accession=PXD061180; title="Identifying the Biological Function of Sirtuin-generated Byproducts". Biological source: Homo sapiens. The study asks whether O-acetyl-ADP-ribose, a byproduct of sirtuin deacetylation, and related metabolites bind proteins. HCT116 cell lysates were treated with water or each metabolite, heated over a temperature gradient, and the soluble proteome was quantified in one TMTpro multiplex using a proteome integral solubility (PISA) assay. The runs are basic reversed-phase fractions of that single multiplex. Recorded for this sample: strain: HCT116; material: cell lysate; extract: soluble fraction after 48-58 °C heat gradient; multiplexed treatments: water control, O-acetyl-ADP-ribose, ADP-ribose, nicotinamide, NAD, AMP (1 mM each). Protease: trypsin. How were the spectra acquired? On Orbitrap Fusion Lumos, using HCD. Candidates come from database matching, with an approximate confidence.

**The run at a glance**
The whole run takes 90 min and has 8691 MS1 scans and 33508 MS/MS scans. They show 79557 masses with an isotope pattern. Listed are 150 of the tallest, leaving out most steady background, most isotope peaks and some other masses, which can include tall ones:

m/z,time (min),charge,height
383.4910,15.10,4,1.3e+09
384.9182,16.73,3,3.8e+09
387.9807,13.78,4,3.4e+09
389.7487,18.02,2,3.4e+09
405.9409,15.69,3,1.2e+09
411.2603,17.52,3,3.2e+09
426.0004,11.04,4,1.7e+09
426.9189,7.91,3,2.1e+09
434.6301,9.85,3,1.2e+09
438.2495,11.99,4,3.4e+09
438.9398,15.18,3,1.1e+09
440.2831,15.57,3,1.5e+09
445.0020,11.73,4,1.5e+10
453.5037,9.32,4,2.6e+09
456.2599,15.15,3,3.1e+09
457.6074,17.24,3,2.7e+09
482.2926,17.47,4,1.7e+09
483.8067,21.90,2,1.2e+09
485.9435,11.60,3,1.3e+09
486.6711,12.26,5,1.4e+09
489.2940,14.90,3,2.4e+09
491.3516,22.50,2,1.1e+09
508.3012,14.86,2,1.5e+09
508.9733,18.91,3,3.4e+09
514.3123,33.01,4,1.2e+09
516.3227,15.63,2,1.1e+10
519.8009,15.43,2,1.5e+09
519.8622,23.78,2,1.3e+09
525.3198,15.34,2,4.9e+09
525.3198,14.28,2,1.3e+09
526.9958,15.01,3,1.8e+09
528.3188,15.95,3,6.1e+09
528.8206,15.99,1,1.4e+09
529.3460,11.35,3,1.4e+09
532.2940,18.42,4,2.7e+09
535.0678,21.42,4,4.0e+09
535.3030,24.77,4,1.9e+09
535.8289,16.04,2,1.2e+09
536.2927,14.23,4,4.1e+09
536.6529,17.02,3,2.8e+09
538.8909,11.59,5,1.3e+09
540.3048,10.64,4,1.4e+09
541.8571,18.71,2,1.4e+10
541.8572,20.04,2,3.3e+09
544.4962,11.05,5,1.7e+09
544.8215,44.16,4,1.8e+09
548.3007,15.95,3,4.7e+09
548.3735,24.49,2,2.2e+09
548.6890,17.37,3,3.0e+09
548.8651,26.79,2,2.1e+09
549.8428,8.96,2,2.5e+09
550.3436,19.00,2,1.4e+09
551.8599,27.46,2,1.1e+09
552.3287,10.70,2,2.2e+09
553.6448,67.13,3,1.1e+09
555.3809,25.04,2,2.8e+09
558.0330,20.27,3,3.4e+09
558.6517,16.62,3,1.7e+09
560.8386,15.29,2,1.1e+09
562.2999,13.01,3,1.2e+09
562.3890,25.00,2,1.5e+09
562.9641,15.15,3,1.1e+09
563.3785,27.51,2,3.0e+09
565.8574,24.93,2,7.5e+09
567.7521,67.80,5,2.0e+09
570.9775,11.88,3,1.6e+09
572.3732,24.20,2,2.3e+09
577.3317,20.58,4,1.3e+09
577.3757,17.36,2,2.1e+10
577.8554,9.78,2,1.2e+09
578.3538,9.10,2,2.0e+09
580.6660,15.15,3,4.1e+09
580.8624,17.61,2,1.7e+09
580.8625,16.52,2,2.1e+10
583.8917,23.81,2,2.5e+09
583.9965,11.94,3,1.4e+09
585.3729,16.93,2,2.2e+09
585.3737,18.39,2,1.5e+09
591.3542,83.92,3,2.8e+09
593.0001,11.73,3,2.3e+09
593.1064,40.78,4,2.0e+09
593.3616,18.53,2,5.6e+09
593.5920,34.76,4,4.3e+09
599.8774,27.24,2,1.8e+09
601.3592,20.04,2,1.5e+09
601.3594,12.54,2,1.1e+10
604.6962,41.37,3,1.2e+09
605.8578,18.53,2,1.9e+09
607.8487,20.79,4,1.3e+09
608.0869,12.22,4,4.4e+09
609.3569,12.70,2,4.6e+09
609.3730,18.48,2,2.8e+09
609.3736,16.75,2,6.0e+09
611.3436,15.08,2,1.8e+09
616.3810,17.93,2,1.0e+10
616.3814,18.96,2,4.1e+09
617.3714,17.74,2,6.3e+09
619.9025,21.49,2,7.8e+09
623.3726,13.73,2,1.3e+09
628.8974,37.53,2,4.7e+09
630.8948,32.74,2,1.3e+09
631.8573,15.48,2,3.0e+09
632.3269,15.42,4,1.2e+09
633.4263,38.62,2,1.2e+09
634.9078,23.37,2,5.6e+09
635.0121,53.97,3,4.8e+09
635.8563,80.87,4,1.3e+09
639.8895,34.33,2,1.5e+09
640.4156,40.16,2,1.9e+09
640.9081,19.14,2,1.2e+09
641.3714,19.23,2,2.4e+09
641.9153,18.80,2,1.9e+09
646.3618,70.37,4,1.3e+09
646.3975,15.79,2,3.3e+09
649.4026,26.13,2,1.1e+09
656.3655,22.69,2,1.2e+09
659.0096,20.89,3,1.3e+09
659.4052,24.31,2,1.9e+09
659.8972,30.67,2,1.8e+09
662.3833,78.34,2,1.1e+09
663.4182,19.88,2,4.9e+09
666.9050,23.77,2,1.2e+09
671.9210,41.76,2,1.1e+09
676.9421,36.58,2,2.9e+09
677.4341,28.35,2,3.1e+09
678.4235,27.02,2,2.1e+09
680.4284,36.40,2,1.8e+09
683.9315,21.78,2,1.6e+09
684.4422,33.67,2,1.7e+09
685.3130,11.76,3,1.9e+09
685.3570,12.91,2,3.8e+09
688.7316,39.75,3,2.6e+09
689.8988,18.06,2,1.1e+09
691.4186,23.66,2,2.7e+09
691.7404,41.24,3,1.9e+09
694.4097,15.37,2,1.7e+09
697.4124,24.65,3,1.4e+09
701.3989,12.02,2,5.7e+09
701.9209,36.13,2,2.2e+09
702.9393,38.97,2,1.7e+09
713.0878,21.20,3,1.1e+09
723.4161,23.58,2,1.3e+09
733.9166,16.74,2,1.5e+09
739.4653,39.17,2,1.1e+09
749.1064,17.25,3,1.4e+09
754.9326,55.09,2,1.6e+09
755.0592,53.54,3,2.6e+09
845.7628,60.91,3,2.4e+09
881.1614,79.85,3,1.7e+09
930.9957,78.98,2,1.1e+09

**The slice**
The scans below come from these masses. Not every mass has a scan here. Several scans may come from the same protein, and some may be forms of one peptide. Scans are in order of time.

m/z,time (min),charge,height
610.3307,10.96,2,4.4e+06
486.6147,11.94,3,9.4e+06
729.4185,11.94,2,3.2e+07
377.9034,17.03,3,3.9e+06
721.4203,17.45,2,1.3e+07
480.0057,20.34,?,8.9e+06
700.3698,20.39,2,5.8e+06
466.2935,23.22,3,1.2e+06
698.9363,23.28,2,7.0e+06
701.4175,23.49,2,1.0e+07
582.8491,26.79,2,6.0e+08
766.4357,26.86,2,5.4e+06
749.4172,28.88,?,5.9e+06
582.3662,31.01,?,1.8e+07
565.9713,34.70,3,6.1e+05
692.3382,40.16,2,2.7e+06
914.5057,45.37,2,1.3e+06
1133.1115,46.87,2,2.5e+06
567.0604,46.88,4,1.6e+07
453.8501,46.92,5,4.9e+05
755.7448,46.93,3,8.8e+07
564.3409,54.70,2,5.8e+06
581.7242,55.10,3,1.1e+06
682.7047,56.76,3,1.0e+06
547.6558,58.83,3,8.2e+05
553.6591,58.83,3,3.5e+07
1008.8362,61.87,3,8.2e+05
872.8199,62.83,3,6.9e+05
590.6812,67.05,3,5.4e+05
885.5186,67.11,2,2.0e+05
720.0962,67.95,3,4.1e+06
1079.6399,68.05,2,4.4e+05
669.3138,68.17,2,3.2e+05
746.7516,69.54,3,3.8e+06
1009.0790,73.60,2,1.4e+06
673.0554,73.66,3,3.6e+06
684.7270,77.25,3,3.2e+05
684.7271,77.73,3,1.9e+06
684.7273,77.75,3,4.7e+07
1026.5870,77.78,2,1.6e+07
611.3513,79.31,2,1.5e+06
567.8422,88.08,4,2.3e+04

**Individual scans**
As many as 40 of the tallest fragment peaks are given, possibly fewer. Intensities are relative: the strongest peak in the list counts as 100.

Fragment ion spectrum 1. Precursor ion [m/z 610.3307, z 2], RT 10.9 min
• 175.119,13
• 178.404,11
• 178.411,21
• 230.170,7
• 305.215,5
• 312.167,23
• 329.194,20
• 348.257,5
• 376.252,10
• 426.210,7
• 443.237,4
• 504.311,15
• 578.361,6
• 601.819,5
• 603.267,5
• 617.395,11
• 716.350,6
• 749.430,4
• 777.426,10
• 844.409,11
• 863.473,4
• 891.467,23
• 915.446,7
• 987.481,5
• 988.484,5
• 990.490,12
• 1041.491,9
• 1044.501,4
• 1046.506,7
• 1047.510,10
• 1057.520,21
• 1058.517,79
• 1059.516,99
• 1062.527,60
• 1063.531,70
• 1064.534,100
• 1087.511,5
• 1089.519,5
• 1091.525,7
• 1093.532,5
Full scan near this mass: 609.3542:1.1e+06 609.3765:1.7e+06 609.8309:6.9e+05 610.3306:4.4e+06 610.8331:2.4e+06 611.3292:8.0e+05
Matches:
1. [TMTpro]-AQLC[Carbamidomethyl]NPGR [99%]
Protein: Optic atrophy 3 protein (OPA3, Q9H6K4)
Annotation: y1 = 175.119 | y3 = 329.194 | y4 = 443.237 | y5 = 603.267 | y6 = 716.350 | y7 = 844.409 | b1 = 376.252 | b2 = 504.311 | b3 = 617.395 | b4 = 777.426 | b5 = 891.467 | y3-NH3 = 312.167 | y4-NH3 = 426.210 | a1 = 348.257 | a4 = 749.430 | a5 = 863.473 | prec-NH3 2+ = 601.819 | whole tag = 305.215

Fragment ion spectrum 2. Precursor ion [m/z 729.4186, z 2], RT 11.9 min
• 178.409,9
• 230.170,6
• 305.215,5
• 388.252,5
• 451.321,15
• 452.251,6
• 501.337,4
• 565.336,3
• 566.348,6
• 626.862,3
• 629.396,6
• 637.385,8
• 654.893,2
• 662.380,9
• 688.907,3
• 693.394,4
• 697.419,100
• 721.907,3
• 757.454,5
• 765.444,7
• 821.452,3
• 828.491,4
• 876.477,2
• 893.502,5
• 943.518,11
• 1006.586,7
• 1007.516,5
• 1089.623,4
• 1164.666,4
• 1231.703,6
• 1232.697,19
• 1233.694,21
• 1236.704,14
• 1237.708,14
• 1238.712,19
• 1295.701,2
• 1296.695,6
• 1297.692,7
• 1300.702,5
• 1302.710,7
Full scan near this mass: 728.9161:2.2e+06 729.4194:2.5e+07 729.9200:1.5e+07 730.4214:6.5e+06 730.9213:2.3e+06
Matches:
1. [TMTpro]-M[Oxidation]LQQADK[TMTpro] [99%]
Protein: Plastin-3 (PLS3, P13797)
Annotation: y1 = 451.321 | y2 = 566.348 | y3 = 637.385 | y4 = 765.444 | y5 = 893.502 | y6 = 1006.586 | b1 = 452.251 | b2 = 565.336 | b3 = 693.394 | b4 = 821.452 | b6 = 1007.516 | y5-NH3 = 876.477 | b2-CH4SO = 501.337 | b3-CH4SO = 629.396 | b4-CH4SO = 757.454 | b5-CH4SO = 828.491 | b6-CH4SO = 943.518 | prec-CH4SO 2+ = 697.419 | whole tag = 305.215

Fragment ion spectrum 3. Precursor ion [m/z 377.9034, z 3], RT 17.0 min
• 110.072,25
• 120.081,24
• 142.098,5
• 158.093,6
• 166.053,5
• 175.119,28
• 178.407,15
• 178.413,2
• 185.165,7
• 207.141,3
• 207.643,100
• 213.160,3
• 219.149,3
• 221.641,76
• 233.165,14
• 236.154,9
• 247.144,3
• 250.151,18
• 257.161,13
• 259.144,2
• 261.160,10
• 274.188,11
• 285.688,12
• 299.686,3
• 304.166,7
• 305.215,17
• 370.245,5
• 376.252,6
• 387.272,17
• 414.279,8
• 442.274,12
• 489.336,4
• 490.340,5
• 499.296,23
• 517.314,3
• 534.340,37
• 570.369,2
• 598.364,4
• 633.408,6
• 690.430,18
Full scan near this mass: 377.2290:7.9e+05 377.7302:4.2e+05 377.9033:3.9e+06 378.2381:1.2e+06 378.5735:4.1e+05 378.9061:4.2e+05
Matches:
1. [TMTpro]-HGVFLVR [99%]
Protein: Adapter molecule crk (CRK, P46108) (or a close relative)
Annotation: y1 = 175.119 | y2 = 274.188 | y3 = 387.272 | y4 = 534.340 | y5 = 633.408 | y6 = 690.430 | b1 = 442.274 | b1 2+ = 221.641 | b2 = 499.296 | b2 2+ = 250.151 | b3 = 598.364 | b3 2+ = 299.686 | y1-NH3 = 158.093 | y2-NH3 = 257.161 | y3-NH3 = 370.245 | y4-NH3 = 517.314 | a1 = 414.279 | a3 = 570.369 | int LV-CO = 185.165 | int LV = 213.160 | int VF-CO = 219.149 | int FL-CO = 233.165 | int VF = 247.144 | int FL = 261.160 | int GVF = 304.166 | imm H = 110.072 | imm F = 120.081 | whole tag = 305.215

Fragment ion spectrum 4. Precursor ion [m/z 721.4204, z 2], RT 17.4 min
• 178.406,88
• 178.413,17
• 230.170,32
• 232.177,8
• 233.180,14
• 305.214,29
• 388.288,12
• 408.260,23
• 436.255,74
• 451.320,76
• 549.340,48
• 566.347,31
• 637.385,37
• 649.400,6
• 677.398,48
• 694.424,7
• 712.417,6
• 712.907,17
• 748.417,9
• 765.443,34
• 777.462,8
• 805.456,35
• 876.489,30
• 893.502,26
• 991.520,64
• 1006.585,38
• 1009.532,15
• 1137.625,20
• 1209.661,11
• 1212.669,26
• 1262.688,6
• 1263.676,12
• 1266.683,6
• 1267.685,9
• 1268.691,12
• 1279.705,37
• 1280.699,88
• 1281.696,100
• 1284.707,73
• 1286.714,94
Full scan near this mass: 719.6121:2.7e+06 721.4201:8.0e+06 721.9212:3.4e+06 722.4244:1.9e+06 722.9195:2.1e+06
Relative to scan 2, this peptide measures about 16.00 Da lighter. Recurring here: that scan's y1, y2, y3, y4, y5 and y6. Moved by the same mass: that scan's b1 to 436.255, b2 to 549.340, b3 to 677.398, b4 to 805.456, b6 to 991.520.
Matches:
1. [TMTpro]-MLQQADK[TMTpro] [99%]
Protein: Plastin-3 (PLS3, P13797)
Annotation: y1 = 451.320 | y2 = 566.347 | y3 = 637.385 | y4 = 765.443 | y5 = 893.502 | y6 = 1006.585 | b1 = 436.255 | b2 = 549.340 | b3 = 677.398 | b4 = 805.456 | b5 = 876.489 | b6 = 991.520 | y4-NH3 = 748.417 | a1 = 408.260 | a3 = 649.400 | a4 = 777.462 | prec-H2O 2+ = 712.417 | prec-NH3 2+ = 712.907 | whole tag = 305.214

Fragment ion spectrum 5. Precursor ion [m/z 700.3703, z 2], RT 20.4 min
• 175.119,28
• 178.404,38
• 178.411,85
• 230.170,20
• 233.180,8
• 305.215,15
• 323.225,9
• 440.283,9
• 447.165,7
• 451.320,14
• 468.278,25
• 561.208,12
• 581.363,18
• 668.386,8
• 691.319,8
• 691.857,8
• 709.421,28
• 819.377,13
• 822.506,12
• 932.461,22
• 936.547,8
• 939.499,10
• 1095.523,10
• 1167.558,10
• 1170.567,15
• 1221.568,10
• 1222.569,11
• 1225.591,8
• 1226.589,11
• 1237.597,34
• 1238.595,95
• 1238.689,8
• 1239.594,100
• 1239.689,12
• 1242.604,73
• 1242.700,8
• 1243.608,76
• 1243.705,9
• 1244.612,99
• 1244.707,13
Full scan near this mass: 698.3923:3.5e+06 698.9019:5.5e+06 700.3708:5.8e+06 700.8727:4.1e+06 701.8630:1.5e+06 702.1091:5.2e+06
Matches:
1. [TMTpro]-YLQLNC[Carbamidomethyl]ER [99%]
Protein: Zinc finger MIZ domain-containing protein 2 (ZMIZ2, Q8NF64) (or a close relative)
Annotation: y1 = 175.119 | y5 = 691.319 | y6 = 819.377 | y7 = 932.461 | b1 = 468.278 | b2 = 581.363 | b3 = 709.421 | b4 = 822.506 | b5 = 936.547 | y3-NH3 = 447.165 | y4-NH3 = 561.208 | a1 = 440.283 | prec-NH3 2+ = 691.857 | whole tag = 305.215

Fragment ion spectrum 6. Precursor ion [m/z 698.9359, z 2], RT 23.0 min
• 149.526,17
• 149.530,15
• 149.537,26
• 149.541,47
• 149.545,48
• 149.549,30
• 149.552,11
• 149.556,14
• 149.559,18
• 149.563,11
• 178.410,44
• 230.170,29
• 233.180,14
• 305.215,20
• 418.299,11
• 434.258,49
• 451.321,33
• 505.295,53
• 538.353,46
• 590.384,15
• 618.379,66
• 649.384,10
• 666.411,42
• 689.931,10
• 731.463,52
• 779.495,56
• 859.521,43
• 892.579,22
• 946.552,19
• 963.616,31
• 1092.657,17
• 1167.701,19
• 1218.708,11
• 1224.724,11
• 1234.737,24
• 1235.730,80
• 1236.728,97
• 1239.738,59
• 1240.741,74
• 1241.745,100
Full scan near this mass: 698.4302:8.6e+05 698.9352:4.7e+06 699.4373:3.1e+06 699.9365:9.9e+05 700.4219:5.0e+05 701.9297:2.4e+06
Matches:
1. [TMTpro]-EAILQSK[TMTpro] [99%]
Protein: FYVE and coiled-coil domain-containing protein 1 (FYCO1, Q9BQS8)
Annotation: y1 = 451.321 | y2 = 538.353 | y3 = 666.411 | y4 = 779.495 | y5 = 892.579 | y6 = 963.616 | b1 = 434.258 | b2 = 505.295 | b3 = 618.379 | b4 = 731.463 | b5 = 859.521 | b6 = 946.552 | y3-NH3 = 649.384 | a3 = 590.384 | prec-H2O 2+ = 689.931 | whole tag = 305.215

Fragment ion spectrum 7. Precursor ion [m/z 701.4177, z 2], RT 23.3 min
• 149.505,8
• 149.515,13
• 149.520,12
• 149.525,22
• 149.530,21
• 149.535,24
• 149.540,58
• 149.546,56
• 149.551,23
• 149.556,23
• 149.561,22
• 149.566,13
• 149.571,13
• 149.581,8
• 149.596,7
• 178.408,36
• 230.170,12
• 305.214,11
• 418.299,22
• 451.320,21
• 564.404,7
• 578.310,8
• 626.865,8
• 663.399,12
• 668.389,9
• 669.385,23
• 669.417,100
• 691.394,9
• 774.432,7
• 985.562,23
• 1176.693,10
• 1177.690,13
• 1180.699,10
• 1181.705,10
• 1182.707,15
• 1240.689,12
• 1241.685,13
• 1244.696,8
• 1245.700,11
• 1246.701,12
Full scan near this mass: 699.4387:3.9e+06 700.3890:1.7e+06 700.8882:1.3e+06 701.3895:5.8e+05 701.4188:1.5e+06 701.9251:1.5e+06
Matches:
1. [TMTpro]-SGELM[Oxidation]IK[TMTpro] [90%]
Protein: FYVE and coiled-coil domain-containing protein 1 (FYCO1, Q9BQS8)
Annotation: y1 = 451.320 | y2 = 564.404 | b3 = 578.310 | b4 = 691.394 | b5-CH4SO = 774.432 | a4 = 663.399 | prec-CH4SO 2+ = 669.417 | whole tag = 305.214

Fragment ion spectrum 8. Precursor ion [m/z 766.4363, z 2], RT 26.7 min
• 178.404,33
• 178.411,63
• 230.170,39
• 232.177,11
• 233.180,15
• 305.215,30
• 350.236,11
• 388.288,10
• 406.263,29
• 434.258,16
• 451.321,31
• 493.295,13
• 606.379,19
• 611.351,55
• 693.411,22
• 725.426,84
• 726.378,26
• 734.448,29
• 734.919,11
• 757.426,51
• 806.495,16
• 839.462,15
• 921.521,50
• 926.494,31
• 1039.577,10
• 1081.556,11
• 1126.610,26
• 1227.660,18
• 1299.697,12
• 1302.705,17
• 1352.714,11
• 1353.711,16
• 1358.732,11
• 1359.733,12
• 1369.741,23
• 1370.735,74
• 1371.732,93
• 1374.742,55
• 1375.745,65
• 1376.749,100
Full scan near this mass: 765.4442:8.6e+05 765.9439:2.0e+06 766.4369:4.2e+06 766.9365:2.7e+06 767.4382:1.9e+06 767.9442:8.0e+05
Matches:
1. [TMTpro]-TSLSLDC[Carbamidomethyl]K[TMTpro] [99%]
Protein: Very large A-kinase anchor protein (CRYBG3, Q68DQ2)
Annotation: y1 = 451.321 | y2 = 611.351 | y3 = 726.378 | y4 = 839.462 | y5 = 926.494 | y6 = 1039.577 | y7 = 1126.610 | b1 = 406.263 | b2 = 493.295 | b3 = 606.379 | b4 = 693.411 | b5 = 806.495 | b6 = 921.521 | b7 = 1081.556 | prec-H2O 2+ = 757.426 | whole tag = 305.215

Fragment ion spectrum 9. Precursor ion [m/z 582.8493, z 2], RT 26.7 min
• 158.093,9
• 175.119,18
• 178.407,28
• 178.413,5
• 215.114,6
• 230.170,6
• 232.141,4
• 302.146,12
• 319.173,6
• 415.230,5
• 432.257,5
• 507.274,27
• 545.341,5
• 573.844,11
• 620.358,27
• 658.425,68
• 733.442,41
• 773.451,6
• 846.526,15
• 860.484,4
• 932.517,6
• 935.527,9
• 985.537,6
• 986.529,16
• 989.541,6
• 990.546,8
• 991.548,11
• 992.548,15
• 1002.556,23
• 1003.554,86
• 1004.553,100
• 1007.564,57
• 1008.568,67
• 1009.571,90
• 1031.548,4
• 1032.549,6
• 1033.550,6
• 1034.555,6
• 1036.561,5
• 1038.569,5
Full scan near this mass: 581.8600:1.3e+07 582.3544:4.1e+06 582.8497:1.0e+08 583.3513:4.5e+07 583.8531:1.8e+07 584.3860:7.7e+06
Matches:
1. [TMTpro]-SDLLLSGR [99%]
Protein: Protein arginine N-methyltransferase 5 (PRMT5, O14744)
Annotation: y1 = 175.119 | y2 = 232.141 | y3 = 319.173 | y4 = 432.257 | y5 = 545.341 | y6 = 658.425 | y7 = 773.451 | b2 = 507.274 | b3 = 620.358 | b4 = 733.442 | b5 = 846.526 | y1-NH3 = 158.093 | y2-NH3 = 215.114 | y3-NH3 = 302.146 | y4-NH3 = 415.230 | prec-H2O 2+ = 573.844

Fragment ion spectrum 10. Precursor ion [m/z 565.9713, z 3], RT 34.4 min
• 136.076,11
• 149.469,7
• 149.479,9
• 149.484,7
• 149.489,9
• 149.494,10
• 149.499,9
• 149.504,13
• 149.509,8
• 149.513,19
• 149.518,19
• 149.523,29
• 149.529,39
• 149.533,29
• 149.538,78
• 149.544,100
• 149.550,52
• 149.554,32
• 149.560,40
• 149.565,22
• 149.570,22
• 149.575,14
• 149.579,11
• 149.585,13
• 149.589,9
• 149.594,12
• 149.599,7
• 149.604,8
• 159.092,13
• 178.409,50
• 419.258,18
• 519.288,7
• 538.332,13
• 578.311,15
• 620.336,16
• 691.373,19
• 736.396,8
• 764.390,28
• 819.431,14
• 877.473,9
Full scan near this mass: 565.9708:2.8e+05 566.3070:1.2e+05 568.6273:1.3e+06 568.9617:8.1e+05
Matches:
1. [TMTpro]-N[Deamidated]GTWLQATAATTR [35%]
Protein: Diphthine methyltransferase (DPH7, Q9BTV6), if the peptide is right
Annotation: y5 = 519.288 | y6 = 620.336 | y7 = 691.373 | y8 = 819.431 | b3 = 578.311 | b4 = 764.390 | b5 = 877.473 | a4 = 736.396 | imm W = 159.092

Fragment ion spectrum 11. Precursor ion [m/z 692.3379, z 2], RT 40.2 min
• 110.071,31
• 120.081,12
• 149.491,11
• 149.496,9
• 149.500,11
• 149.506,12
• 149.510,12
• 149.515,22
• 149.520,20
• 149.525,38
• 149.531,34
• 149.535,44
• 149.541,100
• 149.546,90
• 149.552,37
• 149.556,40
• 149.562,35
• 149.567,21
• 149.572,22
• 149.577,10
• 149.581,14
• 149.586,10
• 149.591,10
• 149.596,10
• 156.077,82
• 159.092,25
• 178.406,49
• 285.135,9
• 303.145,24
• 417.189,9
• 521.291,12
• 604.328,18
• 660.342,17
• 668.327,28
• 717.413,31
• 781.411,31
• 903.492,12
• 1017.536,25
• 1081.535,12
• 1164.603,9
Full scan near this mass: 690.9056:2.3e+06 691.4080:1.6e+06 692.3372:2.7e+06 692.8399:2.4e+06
Matches:
1. [TMTpro]-SEM[Oxidation]IWNFH [99%]
Protein: Protein-glutamine gamma-glutamyltransferase 2 (TGM2, P21980)
Annotation: y1 = 156.077 | y2 = 303.145 | y3 = 417.189 | b2 = 521.291 | b3 = 668.327 | b4 = 781.411 | b6 = 1081.535 | y2-H2O = 285.135 | b3-CH4SO = 604.328 | b4-CH4SO = 717.413 | b5-CH4SO = 903.492 | b6-CH4SO = 1017.536 | b7-CH4SO = 1164.603 | prec-CH4SO 2+ = 660.342 | imm H = 110.071 | imm F = 120.081 | imm W = 159.092

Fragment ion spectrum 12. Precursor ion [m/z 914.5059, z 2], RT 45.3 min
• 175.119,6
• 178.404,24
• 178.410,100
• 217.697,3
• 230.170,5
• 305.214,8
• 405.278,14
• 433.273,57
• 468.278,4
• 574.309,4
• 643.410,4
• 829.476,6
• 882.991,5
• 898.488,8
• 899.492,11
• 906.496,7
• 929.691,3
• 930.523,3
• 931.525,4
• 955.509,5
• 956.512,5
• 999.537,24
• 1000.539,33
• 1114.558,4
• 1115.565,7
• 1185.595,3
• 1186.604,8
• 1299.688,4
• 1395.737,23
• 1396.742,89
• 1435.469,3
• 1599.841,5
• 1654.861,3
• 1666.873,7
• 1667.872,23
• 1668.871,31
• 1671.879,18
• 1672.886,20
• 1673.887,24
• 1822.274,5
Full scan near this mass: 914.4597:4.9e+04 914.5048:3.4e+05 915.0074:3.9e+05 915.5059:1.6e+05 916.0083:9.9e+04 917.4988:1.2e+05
Matches:
1. [TMTpro]-QPLADTPVQGGVWR [99%]
Protein: Diphthine methyltransferase (DPH7, Q9BTV6)
Annotation: y1 = 175.119 | y5 = 574.309 | y8 = 898.488 | y9 = 999.537 | y10 = 1114.558 | y11 = 1185.595 | y13 = 1395.737 | b1 = 433.273 | b3 = 643.410 | b5 = 829.476 | b6 = 930.523 | a1 = 405.278 | whole tag = 305.214 | b6 isotope = 931.525

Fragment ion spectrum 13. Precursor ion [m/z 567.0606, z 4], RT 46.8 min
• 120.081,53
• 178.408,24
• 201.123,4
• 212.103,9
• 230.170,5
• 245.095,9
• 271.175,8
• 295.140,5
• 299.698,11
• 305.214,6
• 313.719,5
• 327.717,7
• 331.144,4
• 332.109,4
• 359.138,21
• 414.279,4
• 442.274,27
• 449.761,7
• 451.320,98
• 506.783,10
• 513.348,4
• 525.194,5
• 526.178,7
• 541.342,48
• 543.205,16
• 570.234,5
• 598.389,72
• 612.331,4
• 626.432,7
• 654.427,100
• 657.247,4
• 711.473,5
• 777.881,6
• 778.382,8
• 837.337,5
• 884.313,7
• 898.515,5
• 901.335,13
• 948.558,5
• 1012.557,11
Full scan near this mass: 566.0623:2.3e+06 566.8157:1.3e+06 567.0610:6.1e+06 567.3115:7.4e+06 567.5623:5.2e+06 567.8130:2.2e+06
Matches:
1. [TMTpro]-HVIPM[Oxidation]NPNTDDLFK[TMTpro] [99%]
Protein: Plastin-3 (PLS3, P13797)
Annotation: y1 = 451.320 | y2 = 598.389 | y2 2+ = 299.698 | y3 = 711.473 | b1 = 442.274 | b2 = 541.342 | b2 2+ = 271.175 | b3 = 654.427 | b3 2+ = 327.717 | b5 = 898.515 | b5 2+ = 449.761 | b6 = 1012.557 | b6 2+ = 506.783 | b8 2+ = 612.331 | b11 2+ = 777.881 | b6-CH4SO = 948.558 | a1 = 414.279 | a2 = 513.348 | a3 = 626.432 | int NP = 212.103 | int PM[Oxidation] = 245.095 | int TDD = 332.109 | int PM[Oxidation]N = 359.138 | int PNTDD = 543.205 | int PM[Oxidation]NPN = 570.234 | imm F = 120.081 | whole tag = 305.214 | b11 2+ isotope = 778.382

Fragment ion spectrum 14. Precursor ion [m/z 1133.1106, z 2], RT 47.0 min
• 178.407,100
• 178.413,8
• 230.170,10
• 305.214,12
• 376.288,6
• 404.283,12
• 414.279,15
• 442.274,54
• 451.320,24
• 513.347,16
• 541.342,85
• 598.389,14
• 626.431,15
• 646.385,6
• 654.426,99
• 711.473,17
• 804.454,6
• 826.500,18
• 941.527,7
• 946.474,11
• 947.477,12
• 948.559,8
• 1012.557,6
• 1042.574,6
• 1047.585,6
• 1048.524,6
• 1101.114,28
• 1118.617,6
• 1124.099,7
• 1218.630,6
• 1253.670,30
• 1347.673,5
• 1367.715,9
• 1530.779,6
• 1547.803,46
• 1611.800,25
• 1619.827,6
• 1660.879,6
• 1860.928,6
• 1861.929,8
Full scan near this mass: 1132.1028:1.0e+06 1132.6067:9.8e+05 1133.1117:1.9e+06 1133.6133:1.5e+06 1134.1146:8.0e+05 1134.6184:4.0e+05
Same neutral mass as scan 13, at another charge and at about the same time. Shared peaks include scan 13's b1, b2, b3, b6, y1, y2 and y3.
Matches:
1. [TMTpro]-HVIPM[Oxidation]NPNTDDLFK[TMTpro] [99%]
Protein: Plastin-3 (PLS3, P13797)
Annotation: y1 = 451.320 | y2 = 598.389 | y3 = 711.473 | y4 = 826.500 | y5 = 941.527 | y6 = 1042.574 | y8 = 1253.670 | y9 = 1367.715 | y11 = 1611.800 | b1 = 442.274 | b2 = 541.342 | b3 = 654.426 | b6 = 1012.557 | y11-CH4SO = 1547.803 | y12-CH4SO = 1660.879 | b6-CH4SO = 948.559 | a1 = 414.279 | a2 = 513.347 | a3 = 626.431 | prec-CH4SO 2+ = 1101.114 | prec-H2O 2+ = 1124.099 | whole tag = 305.214

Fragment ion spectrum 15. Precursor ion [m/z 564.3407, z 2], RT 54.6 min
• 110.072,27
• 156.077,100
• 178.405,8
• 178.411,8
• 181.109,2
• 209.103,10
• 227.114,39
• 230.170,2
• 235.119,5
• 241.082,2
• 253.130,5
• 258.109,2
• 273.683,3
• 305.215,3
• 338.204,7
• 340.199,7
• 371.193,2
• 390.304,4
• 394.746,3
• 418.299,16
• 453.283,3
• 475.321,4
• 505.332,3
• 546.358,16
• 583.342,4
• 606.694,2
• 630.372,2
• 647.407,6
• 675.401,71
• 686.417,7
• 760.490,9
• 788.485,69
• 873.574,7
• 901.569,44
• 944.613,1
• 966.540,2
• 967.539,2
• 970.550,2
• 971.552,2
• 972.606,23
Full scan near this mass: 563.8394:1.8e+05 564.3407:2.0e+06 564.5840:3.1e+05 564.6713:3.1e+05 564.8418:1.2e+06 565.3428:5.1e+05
Matches:
1. [TMTpro]-LQELLAH [50%]
2. [TMTpro]-IQEIIAH [50%]
Protein: FYVE and coiled-coil domain-containing protein 1 (FYCO1, Q9BQS8) (or a close relative)
Annotation for the leading candidate: y1 = 156.077 | y2 = 227.114 | y3 = 340.199 | y4 = 453.283 | b1 = 418.299 | b2 = 546.358 | b3 = 675.401 | b4 = 788.485 | b5 = 901.569 | b6 = 972.606 | y2-H2O = 209.103 | a1 = 390.304 | a3 = 647.407 | a4 = 760.490 | a5 = 873.574 | a6 = 944.613 | int QE = 258.109 | int QEL = 371.193 | imm H = 110.072 | whole tag = 305.215

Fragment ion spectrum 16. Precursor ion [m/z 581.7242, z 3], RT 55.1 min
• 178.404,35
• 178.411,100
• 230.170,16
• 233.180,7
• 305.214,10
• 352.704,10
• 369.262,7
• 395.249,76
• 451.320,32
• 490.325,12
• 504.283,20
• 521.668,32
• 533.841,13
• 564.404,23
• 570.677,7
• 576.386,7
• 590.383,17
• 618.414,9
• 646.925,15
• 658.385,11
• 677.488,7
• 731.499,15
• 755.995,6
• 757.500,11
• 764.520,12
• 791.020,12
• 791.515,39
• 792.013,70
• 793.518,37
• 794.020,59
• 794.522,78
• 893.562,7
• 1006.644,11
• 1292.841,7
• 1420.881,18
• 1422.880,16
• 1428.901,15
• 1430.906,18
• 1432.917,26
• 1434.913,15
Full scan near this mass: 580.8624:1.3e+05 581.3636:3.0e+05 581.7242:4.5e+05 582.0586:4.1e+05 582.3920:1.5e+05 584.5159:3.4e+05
Matches:
1. [TMTpro]-K[TMTpro]LESLLK[TMTpro] [99%]
Protein: 1-phosphatidylinositol 4,5-bisphosphate phosphodiesterase eta-1 (PLCH1, Q4KWH8)
Annotation: y1 = 451.320 | y2 = 564.404 | y3 = 677.488 | y4 = 764.520 | y5 = 893.562 | y6 = 1006.644 | b1 2+ = 369.262 | b3 2+ = 490.325 | b4 2+ = 533.841 | b5 2+ = 590.383 | b6 = 1292.841 | b6 2+ = 646.925 | whole tag = 305.214

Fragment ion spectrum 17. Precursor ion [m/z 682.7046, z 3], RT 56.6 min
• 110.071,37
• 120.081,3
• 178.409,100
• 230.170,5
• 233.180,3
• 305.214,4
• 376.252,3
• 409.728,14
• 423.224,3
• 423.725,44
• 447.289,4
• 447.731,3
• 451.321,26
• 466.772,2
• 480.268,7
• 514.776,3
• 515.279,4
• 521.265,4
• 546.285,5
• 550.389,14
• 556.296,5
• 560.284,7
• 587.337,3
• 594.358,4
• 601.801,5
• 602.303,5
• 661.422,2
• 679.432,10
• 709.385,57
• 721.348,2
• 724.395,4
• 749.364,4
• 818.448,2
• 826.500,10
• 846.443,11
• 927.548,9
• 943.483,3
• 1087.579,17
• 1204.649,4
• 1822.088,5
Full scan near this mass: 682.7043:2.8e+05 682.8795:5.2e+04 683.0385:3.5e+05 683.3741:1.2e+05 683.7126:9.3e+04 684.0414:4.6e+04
Matches:
1. [TMTpro]-AAFDHIC[Carbamidomethyl]TFEVK[TMTpro] [99%]
Protein: EPM2A-interacting protein 1 (EPM2AIP1, Q7L775)
Annotation: y1 = 451.321 | y2 = 550.389 | y3 = 679.432 | y4 = 826.500 | y5 = 927.548 | y6 = 1087.579 | b1 = 376.252 | b2 = 447.289 | b3 = 594.358 | b4 = 709.385 | b5 = 846.443 | b5 2+ = 423.725 | b6 2+ = 480.268 | b7 2+ = 560.284 | y3-H2O = 661.422 | b8-H2O 2+ = 601.801 | a5 = 818.448 | imm H = 110.071 | imm F = 120.081 | whole tag = 305.214 | b8-H2O 2+ isotope = 602.303

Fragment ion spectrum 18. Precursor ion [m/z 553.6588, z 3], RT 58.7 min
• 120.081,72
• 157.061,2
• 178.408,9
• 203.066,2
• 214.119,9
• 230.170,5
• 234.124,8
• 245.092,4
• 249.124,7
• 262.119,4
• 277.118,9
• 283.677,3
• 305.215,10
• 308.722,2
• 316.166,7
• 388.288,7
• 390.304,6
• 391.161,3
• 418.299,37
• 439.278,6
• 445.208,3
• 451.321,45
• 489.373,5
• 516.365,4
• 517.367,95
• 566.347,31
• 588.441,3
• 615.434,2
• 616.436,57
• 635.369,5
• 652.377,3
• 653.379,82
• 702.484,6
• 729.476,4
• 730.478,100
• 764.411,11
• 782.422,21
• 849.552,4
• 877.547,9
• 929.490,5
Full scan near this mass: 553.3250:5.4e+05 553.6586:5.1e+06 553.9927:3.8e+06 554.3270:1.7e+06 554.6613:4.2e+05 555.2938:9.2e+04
Matches:
1. [TMTpro]-LVVNFESDK[TMTpro] [99%]
Protein: Protein-glutamine gamma-glutamyltransferase 2 (TGM2, P21980)
Annotation: y1 = 451.321 | y2 = 566.347 | y2 2+ = 283.677 | y3 = 653.379 | y4 = 782.422 | y5 = 929.490 | b1 = 418.299 | b2 = 517.367 | b3 = 616.436 | b4 = 730.478 | b5 = 877.547 | y3-H2O = 635.369 | y4-H2O = 764.411 | a1 = 390.304 | a2 = 489.373 | a3 = 588.441 | a4 = 702.484 | a5 = 849.552 | int SD = 203.066 | int VN = 214.119 | int NF-CO = 234.124 | int FE-CO = 249.124 | int NF = 262.119 | int FE = 277.118 | int NFE = 391.161 | imm F = 120.081 | whole tag = 305.215

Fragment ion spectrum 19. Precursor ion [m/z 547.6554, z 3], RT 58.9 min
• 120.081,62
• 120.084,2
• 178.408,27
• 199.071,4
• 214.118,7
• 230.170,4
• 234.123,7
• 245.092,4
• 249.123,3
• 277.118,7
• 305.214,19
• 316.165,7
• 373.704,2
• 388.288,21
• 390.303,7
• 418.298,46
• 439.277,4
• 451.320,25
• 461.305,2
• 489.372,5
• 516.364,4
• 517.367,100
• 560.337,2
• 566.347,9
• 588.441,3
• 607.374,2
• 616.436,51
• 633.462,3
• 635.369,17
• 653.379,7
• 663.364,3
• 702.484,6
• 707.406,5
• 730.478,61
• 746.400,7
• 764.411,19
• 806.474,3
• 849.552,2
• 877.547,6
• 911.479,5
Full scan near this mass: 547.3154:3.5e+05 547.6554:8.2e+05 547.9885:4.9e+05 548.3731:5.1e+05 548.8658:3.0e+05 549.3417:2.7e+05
Compared with scan 18, this peptide measures about 18.01 Da lighter. Recurring here: scan 18's b1, b2, b3, b4, b5, y1, y2 and y3. Moved by the same mass: scan 18's y4 to 764.411, y5 to 911.479.
Matches:
1. [TMTpro]-LVVNFE[Dehydrated]SDK[TMTpro] [65%]
2. [TMTpro]-LVVNFES[Dehydrated]DK[TMTpro] [25%]
Protein: Protein-glutamine gamma-glutamyltransferase 2 (TGM2, P21980)
Annotation for the leading candidate: y1 = 451.320 | y2 = 566.347 | y3 = 653.379 | y4 = 764.411 | y5 = 911.479 | b1 = 418.298 | b2 = 517.367 | b3 = 616.436 | b4 = 730.478 | b5 = 877.547 | y3-H2O = 635.369 | y4-H2O = 746.400 | y4-H2O 2+ = 373.704 | a1 = 390.303 | a2 = 489.372 | a3 = 588.441 | a4 = 702.484 | a5 = 849.552 | int E[Dehydrated]S = 199.071 | int VN = 214.118 | imm F = 120.081 | whole tag = 305.214

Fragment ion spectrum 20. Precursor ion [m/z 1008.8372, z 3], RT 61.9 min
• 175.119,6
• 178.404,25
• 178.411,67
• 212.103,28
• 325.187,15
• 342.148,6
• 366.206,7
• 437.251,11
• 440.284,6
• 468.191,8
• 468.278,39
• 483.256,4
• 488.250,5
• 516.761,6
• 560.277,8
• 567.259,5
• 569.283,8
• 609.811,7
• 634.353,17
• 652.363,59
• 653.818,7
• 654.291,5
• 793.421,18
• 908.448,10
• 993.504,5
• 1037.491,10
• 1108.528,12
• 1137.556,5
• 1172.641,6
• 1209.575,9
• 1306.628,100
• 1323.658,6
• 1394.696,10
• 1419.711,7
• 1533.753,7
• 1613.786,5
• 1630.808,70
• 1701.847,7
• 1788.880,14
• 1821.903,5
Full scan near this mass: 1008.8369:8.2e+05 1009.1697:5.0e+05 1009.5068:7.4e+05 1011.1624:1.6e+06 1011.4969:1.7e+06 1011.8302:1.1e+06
Matches:
1. [TMTpro]-YPSPPM[Oxidation]GSVSAPNLPTAEDNLEYVR [99%]
Protein: Crk-like protein (CRKL, P46109)
Annotation: y1 = 175.119 | y3 = 437.251 | y6 = 793.421 | y7 = 908.448 | y8 = 1037.491 | y9 = 1108.528 | y10 = 1209.575 | y11 = 1306.628 | y11 2+ = 653.818 | y12 = 1419.711 | y13 = 1533.753 | y14 = 1630.808 | y15 = 1701.847 | y16 = 1788.880 | b1 = 468.278 | b3 = 652.363 | b6 = 993.504 | b8 = 1137.556 | b10 = 1323.658 | b11 = 1394.696 | y14-NH3 = 1613.786 | b3-H2O = 634.353 | a1 = 440.284 | int PN = 212.103 | int PNL = 325.187 | int PPM[Oxidation] = 342.148

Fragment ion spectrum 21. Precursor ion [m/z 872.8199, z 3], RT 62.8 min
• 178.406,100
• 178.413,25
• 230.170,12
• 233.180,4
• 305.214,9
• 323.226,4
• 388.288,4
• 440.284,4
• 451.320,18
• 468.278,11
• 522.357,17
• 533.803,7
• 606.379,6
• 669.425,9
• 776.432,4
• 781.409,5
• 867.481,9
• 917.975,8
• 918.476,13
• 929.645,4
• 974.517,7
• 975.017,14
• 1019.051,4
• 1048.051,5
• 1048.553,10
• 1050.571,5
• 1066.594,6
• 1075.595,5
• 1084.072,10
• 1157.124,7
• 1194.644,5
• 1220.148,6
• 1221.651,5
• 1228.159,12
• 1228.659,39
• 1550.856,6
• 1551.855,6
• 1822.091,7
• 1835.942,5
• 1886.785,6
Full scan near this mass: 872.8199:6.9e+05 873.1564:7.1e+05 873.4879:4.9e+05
Matches:
1. [TMTpro]-YLSQNRPPPNAYELFAK[TMTpro] [90%]
Protein: Protein arginine N-methyltransferase 5 (PRMT5, O14744)
Annotation: y1 = 451.320 | y2 = 522.357 | y3 = 669.425 | y11 = 1550.856 | b1 = 468.278 | b6 = 1066.594 | b6 2+ = 533.803 | b13 2+ = 917.975 | b14 2+ = 974.517 | b15 2+ = 1048.051 | a1 = 440.284 | whole tag = 305.214 | b13 2+ isotope = 918.476 | b14 2+ isotope = 975.017 | b15 2+ isotope = 1048.553 | y11 isotope = 1551.855

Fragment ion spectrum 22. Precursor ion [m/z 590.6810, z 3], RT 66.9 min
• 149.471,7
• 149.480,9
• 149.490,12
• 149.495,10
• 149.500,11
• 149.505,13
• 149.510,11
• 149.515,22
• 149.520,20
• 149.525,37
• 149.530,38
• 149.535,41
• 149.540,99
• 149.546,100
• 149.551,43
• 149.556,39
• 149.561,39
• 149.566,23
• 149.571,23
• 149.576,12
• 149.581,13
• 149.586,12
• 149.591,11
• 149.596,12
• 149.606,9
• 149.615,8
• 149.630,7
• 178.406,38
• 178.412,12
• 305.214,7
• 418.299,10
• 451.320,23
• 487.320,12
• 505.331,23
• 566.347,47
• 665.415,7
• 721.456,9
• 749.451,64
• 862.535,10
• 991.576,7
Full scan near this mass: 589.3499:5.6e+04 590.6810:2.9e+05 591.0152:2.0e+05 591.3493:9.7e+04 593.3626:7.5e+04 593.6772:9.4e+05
Matches:
1. [TMTpro]-LSPFIENVDK[TMTpro] [99%]
Protein: Very large A-kinase anchor protein (CRYBG3, Q68DQ2)
Annotation: y1 = 451.320 | y2 = 566.347 | y3 = 665.415 | b1 = 418.299 | b2 = 505.331 | b4 = 749.451 | b5 = 862.535 | b6 = 991.576 | b2-H2O = 487.320 | a4 = 721.456 | whole tag = 305.214

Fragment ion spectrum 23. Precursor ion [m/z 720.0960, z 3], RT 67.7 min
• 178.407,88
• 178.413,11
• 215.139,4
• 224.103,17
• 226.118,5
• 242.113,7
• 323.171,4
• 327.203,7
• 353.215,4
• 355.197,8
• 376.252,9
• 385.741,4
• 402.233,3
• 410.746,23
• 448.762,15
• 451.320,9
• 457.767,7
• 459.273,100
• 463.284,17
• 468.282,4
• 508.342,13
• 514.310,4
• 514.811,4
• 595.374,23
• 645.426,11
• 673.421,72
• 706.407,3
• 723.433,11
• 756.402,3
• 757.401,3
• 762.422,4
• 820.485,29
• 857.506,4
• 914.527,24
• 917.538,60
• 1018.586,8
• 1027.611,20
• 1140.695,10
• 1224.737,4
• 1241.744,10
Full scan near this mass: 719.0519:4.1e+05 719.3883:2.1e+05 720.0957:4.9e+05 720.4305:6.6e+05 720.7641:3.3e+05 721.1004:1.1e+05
Matches:
1. [TMTpro]-ASPLPSGLLTPPQSGK[TMTpro] [99%]
Protein: G1/S-specific cyclin-E1 (CCNE1, P24864)
Annotation: y1 = 451.320 | y2 = 508.342 | y3 = 595.374 | y4 = 723.433 | y5 = 820.485 | y5 2+ = 410.746 | y6 = 917.538 | y6 2+ = 459.273 | y7 = 1018.586 | b1 = 376.252 | b2 = 463.284 | b4 = 673.421 | b6 = 857.506 | b7 = 914.527 | b8 = 1027.611 | b9 = 1140.695 | b10 = 1241.744 | y4-NH3 = 706.407 | y4-H2O 2+ = 353.215 | y5-NH3 2+ = 402.233 | a4 = 645.426 | int LT = 215.139 | int PSG-H2O = 224.103 | int PQ = 226.118 | int PSG = 242.113 | int PPQ = 323.171 | int LPSG = 355.197 | int PSGLL = 468.282

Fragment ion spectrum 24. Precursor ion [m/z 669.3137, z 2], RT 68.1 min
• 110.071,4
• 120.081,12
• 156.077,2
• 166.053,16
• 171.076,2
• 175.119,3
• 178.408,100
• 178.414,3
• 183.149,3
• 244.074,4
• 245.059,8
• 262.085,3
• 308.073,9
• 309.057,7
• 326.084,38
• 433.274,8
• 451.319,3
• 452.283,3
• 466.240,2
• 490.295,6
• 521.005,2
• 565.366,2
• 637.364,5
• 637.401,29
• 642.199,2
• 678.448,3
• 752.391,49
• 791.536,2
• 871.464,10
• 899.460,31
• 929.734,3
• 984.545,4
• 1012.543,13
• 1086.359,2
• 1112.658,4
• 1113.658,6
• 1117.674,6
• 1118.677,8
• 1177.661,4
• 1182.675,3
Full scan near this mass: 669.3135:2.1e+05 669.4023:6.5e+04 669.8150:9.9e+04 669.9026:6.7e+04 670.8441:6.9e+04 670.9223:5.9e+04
Matches:
1. [TMTpro]-QGFDFLC[Carbamidomethyl]M[Oxidation] [99%]
Protein: Protein arginine N-methyltransferase 5 (PRMT5, O14744)
Annotation: y1 = 166.053 | y2 = 326.084 | b1 = 433.274 | b2 = 490.295 | b3 = 637.364 | b4 = 752.391 | b5 = 899.460 | b6 = 1012.543 | y2-CH4SO = 262.085 | y2-H2O = 308.073 | a5 = 871.464 | a6 = 984.545 | imm F = 120.081

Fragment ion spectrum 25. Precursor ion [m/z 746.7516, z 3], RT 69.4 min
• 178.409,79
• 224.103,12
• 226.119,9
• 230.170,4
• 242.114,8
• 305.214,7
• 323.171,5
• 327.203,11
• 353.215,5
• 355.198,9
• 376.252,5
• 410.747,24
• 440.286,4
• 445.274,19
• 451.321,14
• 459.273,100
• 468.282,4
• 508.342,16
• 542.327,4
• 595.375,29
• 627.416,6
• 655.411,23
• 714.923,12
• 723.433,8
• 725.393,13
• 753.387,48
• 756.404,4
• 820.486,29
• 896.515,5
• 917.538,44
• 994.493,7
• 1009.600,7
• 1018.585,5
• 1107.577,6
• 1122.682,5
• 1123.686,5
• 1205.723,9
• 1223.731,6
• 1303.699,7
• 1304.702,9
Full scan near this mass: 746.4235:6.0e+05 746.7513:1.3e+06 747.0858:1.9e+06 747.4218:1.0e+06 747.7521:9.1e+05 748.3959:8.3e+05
Against scan 23, this peptide measures about 79.97 Da heavier. The peaks in common include that scan's y2, y3, y4, y5, y5 2+, y6, y6 2+ and y7. Moved by the same mass: that scan's b4 to 753.387, b7 to 994.493, b8 to 1107.577.
Matches:
1. [TMTpro]-AS[Phospho]PLPSGLLTPPQSGK[TMTpro] [98%]
Protein: G1/S-specific cyclin-E1 (CCNE1, P24864)
Annotation: y1 = 451.321 | y2 = 508.342 | y3 = 595.375 | y4 = 723.433 | y5 = 820.486 | y5 2+ = 410.747 | y6 = 917.538 | y6 2+ = 459.273 | y7 = 1018.585 | b1 = 376.252 | b4 = 753.387 | b7 = 994.493 | b8 = 1107.577 | y4-H2O 2+ = 353.215 | b2-H3PO4 = 445.274 | b3-H3PO4 = 542.327 | b4-H3PO4 = 655.411 | b7-H3PO4 = 896.515 | b8-H3PO4 = 1009.600 | b9-H3PO4 = 1122.682 | b10-H3PO4 = 1223.731 | b10-H2O = 1303.699 | a4 = 725.393 | int PSG-H2O = 224.103 | int PQ = 226.119 | int PSG = 242.114 | int PPQ = 323.171 | int LPSG = 355.198 | int PSGLL = 468.282 | whole tag = 305.214 | b9-H3PO4 isotope = 1123.686 | b10-H2O isotope = 1304.702

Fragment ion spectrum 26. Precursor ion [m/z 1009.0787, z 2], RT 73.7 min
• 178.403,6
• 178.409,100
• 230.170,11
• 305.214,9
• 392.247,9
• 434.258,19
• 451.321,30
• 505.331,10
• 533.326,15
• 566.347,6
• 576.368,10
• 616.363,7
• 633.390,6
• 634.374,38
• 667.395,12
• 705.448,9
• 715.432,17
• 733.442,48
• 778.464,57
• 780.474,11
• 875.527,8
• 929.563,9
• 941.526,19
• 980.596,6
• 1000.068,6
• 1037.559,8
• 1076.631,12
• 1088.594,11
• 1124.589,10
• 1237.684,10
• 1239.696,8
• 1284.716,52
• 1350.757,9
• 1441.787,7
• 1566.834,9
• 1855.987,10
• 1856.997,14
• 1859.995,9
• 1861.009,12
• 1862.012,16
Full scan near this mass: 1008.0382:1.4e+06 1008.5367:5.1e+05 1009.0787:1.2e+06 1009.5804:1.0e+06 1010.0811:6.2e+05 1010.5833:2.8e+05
Matches:
1. [TMTpro]-SLAGFQESILTDK[TMTpro] [99%]
Protein: Conserved oligomeric Golgi complex subunit 7 (COG7, P83436)
Annotation: y1 = 451.321 | y2 = 566.347 | y3 = 667.395 | y4 = 780.474 | y6 = 980.596 | y10 = 1441.787 | b1 = 392.247 | b2 = 505.331 | b3 = 576.368 | b4 = 633.390 | b7 = 1037.559 | b8 = 1124.589 | b9 = 1237.684 | b10 = 1350.757 | b12 = 1566.834 | prec-H2O 2+ = 1000.068 | whole tag = 305.214

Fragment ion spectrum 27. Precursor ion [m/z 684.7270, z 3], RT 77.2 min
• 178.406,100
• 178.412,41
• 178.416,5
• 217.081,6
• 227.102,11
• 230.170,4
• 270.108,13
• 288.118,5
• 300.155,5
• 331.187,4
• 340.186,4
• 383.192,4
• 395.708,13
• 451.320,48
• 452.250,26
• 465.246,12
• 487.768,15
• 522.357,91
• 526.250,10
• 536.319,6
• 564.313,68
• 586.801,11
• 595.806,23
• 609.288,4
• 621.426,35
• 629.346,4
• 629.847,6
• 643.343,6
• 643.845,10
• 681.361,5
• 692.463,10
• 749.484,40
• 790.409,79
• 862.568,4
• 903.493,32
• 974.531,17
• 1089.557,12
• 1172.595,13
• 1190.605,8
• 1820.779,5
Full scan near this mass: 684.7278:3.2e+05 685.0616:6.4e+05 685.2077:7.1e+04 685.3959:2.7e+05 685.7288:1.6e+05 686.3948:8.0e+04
Matches:
1. [TMTpro]-C[Carbamidomethyl]VPEIADTLGAVAK[TMTpro] [99%]
Protein: Protein arginine N-methyltransferase 5 (PRMT5, O14744)
Annotation: y1 = 451.320 | y2 = 522.357 | y3 = 621.426 | y4 = 692.463 | y5 = 749.484 | y6 = 862.568 | b1 = 465.246 | b2 = 564.313 | b4 = 790.409 | b5 = 903.493 | b6 = 974.531 | b7 = 1089.557 | b8 = 1190.605 | b8-H2O = 1172.595 | a2 = 536.319 | int DT = 217.081 | int PE = 227.102 | int ADT-H2O = 270.108 | int ADT = 288.118 | int IAD = 300.155 | int PEI = 340.186 | int PEIAD = 526.250

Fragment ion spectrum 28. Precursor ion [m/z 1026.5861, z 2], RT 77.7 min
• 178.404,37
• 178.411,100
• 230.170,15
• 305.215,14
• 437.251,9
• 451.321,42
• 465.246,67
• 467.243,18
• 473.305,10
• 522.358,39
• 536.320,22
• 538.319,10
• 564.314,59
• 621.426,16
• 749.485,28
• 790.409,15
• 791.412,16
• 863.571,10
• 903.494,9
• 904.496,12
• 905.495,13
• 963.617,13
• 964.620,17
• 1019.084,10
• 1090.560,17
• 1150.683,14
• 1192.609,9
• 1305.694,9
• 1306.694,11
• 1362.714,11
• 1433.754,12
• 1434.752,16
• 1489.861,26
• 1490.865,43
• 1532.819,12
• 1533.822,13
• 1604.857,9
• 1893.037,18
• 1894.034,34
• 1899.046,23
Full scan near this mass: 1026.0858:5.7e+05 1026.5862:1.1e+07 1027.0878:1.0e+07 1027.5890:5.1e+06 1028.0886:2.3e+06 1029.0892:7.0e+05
The same neutral mass as scan 27, at another charge and at about the same time. Recurring here: that scan's b1, b2, b4, b5, y1, y2, y3 and y5.
Matches:
1. [TMTpro]-C[Carbamidomethyl]VPEIADTLGAVAK[TMTpro] [99%]
Protein: Protein arginine N-methyltransferase 5 (PRMT5, O14744)
Annotation: y1 = 451.321 | y2 = 522.358 | y3 = 621.426 | y5 = 749.485 | y7 = 963.617 | b1 = 465.246 | b2 = 564.314 | b4 = 790.409 | b5 = 903.494 | y7-H2O 2+ = 473.305 | a1 = 437.251 | a2 = 536.320 | whole tag = 305.215 | b4 isotope = 791.412

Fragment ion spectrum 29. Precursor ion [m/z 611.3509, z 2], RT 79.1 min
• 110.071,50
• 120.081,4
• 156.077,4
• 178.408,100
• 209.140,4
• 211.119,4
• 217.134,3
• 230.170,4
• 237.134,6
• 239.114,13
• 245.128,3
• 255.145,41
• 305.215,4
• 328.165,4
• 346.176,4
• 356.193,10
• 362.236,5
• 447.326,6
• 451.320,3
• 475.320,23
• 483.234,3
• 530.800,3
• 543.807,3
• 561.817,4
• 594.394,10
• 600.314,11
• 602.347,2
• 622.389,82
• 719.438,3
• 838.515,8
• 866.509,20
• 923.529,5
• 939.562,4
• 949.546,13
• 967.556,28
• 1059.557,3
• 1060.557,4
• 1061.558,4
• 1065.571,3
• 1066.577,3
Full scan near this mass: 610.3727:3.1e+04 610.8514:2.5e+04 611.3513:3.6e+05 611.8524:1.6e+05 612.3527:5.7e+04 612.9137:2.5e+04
Matches:
1. [TMTpro]-GLFPFTHV [99%]
Protein: Crk-like protein (CRKL, P46109)
Annotation: y2 = 255.145 | y3 = 356.193 | y5 = 600.314 | b1 = 362.236 | b2 = 475.320 | b3 = 622.389 | b4 = 719.438 | b5 = 866.509 | b6 = 967.556 | y2-H2O = 237.134 | b6-H2O = 949.546 | b7-H2O 2+ = 543.807 | a2 = 447.326 | a3 = 594.394 | a5 = 838.515 | a6 = 939.562 | prec-H2O 2+ = 602.347 | int TH-CO = 211.119 | int FP-CO = 217.134 | int TH = 239.114 | int FP = 245.128 | int PFT-H2O = 328.165 | int PFT = 346.176 | int PFTH = 483.234 | imm H = 110.071 | imm F = 120.081 | whole tag = 305.215

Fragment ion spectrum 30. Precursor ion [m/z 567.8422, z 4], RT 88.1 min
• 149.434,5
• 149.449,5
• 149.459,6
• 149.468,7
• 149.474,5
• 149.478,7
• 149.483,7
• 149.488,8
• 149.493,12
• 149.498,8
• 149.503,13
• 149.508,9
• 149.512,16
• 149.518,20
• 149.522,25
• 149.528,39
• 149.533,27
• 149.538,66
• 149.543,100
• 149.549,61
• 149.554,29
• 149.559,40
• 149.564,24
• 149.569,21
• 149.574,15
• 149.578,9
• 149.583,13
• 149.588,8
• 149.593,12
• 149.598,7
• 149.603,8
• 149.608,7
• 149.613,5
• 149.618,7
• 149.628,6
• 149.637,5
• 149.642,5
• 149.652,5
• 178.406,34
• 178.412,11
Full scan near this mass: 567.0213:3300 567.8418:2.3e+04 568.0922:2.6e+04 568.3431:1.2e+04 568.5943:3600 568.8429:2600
Matches: none found

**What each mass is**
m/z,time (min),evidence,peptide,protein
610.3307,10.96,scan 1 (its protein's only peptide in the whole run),[TMTpro]-AQLC[Carbamidomethyl]NPGR,OPA3 (rests on one peptide)
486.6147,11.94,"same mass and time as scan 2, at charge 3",[TMTpro]-M[Oxidation]LQQADK[TMTpro],PLS3
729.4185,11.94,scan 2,[TMTpro]-M[Oxidation]LQQADK[TMTpro],PLS3
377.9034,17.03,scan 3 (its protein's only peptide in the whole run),[TMTpro]-HGVFLVR,CRK (or a close relative) (rests on one peptide)
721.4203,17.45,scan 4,[TMTpro]-MLQQADK[TMTpro],PLS3
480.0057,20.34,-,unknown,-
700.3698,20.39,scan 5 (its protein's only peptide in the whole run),[TMTpro]-YLQLNC[Carbamidomethyl]ER,ZMIZ2 (or a close relative) (rests on one peptide)
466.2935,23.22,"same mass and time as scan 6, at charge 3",[TMTpro]-EAILQSK[TMTpro],FYCO1
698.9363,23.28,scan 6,[TMTpro]-EAILQSK[TMTpro],FYCO1
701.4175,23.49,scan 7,[TMTpro]-SGELM[Oxidation]IK[TMTpro],FYCO1
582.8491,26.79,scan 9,[TMTpro]-SDLLLSGR,PRMT5
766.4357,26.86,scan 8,[TMTpro]-TSLSLDC[Carbamidomethyl]K[TMTpro],CRYBG3
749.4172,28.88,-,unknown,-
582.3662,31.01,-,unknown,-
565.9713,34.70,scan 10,[TMTpro]-N[Deamidated]GTWLQATAATTR (only a guess),"DPH7, if the peptide is right"
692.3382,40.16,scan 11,[TMTpro]-SEM[Oxidation]IWNFH,TGM2
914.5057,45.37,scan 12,[TMTpro]-QPLADTPVQGGVWR,DPH7
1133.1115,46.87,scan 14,[TMTpro]-HVIPM[Oxidation]NPNTDDLFK[TMTpro],PLS3
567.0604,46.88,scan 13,[TMTpro]-HVIPM[Oxidation]NPNTDDLFK[TMTpro],PLS3
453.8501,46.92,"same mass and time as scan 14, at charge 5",[TMTpro]-HVIPM[Oxidation]NPNTDDLFK[TMTpro],PLS3
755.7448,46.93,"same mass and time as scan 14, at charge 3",[TMTpro]-HVIPM[Oxidation]NPNTDDLFK[TMTpro],PLS3
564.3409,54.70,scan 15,[TMTpro]-LQELLAH (I or L uncertain),FYCO1 (or a close relative)
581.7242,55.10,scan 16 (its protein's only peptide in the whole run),[TMTpro]-K[TMTpro]LESLLK[TMTpro],PLCH1 (rests on one peptide)
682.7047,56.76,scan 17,[TMTpro]-AAFDHIC[Carbamidomethyl]TFEVK[TMTpro],EPM2AIP1
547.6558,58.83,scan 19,[TMTpro]-LVVNFE[Dehydrated]SDK[TMTpro] (site uncertain),TGM2
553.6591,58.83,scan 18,[TMTpro]-LVVNFESDK[TMTpro],TGM2
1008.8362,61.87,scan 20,[TMTpro]-YPSPPM[Oxidation]GSVSAPNLPTAEDNLEYVR,CRKL
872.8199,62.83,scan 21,[TMTpro]-YLSQNRPPPNAYELFAK[TMTpro],PRMT5
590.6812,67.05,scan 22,[TMTpro]-LSPFIENVDK[TMTpro],CRYBG3
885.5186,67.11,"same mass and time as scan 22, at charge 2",[TMTpro]-LSPFIENVDK[TMTpro],CRYBG3
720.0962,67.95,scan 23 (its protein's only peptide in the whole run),[TMTpro]-ASPLPSGLLTPPQSGK[TMTpro],CCNE1 (rests on one peptide)
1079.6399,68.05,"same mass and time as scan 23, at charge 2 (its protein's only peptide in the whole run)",[TMTpro]-ASPLPSGLLTPPQSGK[TMTpro],CCNE1 (rests on one peptide)
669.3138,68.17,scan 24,[TMTpro]-QGFDFLC[Carbamidomethyl]M[Oxidation],PRMT5
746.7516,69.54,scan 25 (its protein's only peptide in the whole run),[TMTpro]-AS[Phospho]PLPSGLLTPPQSGK[TMTpro],CCNE1 (rests on one peptide)
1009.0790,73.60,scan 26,[TMTpro]-SLAGFQESILTDK[TMTpro],COG7
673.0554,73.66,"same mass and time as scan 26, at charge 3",[TMTpro]-SLAGFQESILTDK[TMTpro],COG7
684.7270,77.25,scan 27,[TMTpro]-C[Carbamidomethyl]VPEIADTLGAVAK[TMTpro],PRMT5
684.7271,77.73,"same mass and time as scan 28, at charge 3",[TMTpro]-C[Carbamidomethyl]VPEIADTLGAVAK[TMTpro],PRMT5
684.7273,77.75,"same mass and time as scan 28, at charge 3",[TMTpro]-C[Carbamidomethyl]VPEIADTLGAVAK[TMTpro],PRMT5
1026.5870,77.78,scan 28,[TMTpro]-C[Carbamidomethyl]VPEIADTLGAVAK[TMTpro],PRMT5
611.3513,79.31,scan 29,[TMTpro]-GLFPFTHV,CRKL
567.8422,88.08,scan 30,unknown,-

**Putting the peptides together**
- Scans 2, 4, 13 and 14: 2 peptides of Plastin-3 (PLS3, P13797). These scans cover residues 145-158 and 340-346 of its 630 residues.
- Scans 6, 7 and 15: 3 peptides of FYVE and coiled-coil domain-containing protein 1 (FYCO1, Q9BQS8). These scans cover residues 473-479, 699-705 and 1343-1349 of its 1478 residues. 1 of the peptides could also come from a close relative.
- Scans 8 and 22: 2 peptides of Very large A-kinase anchor protein (CRYBG3, Q68DQ2). These scans cover residues 641-648 and 2276-2285 of its 2970 residues.
- Scans 9, 21, 24, 27 and 28: 4 peptides of Protein arginine N-methyltransferase 5 (PRMT5, O14744). These scans cover residues 22-43, 69-76 and 286-302 of its 637 residues.
- Scans 11, 18 and 19: 2 peptides of Protein-glutamine gamma-glutamyltransferase 2 (TGM2, P21980). These scans cover residues 328-335 and 664-672 of its 687 residues.
- Scans 20 and 29: 2 peptides of Crk-like protein (CRKL, P46109). These scans cover residues 105-129 and 284-291 of its 303 residues.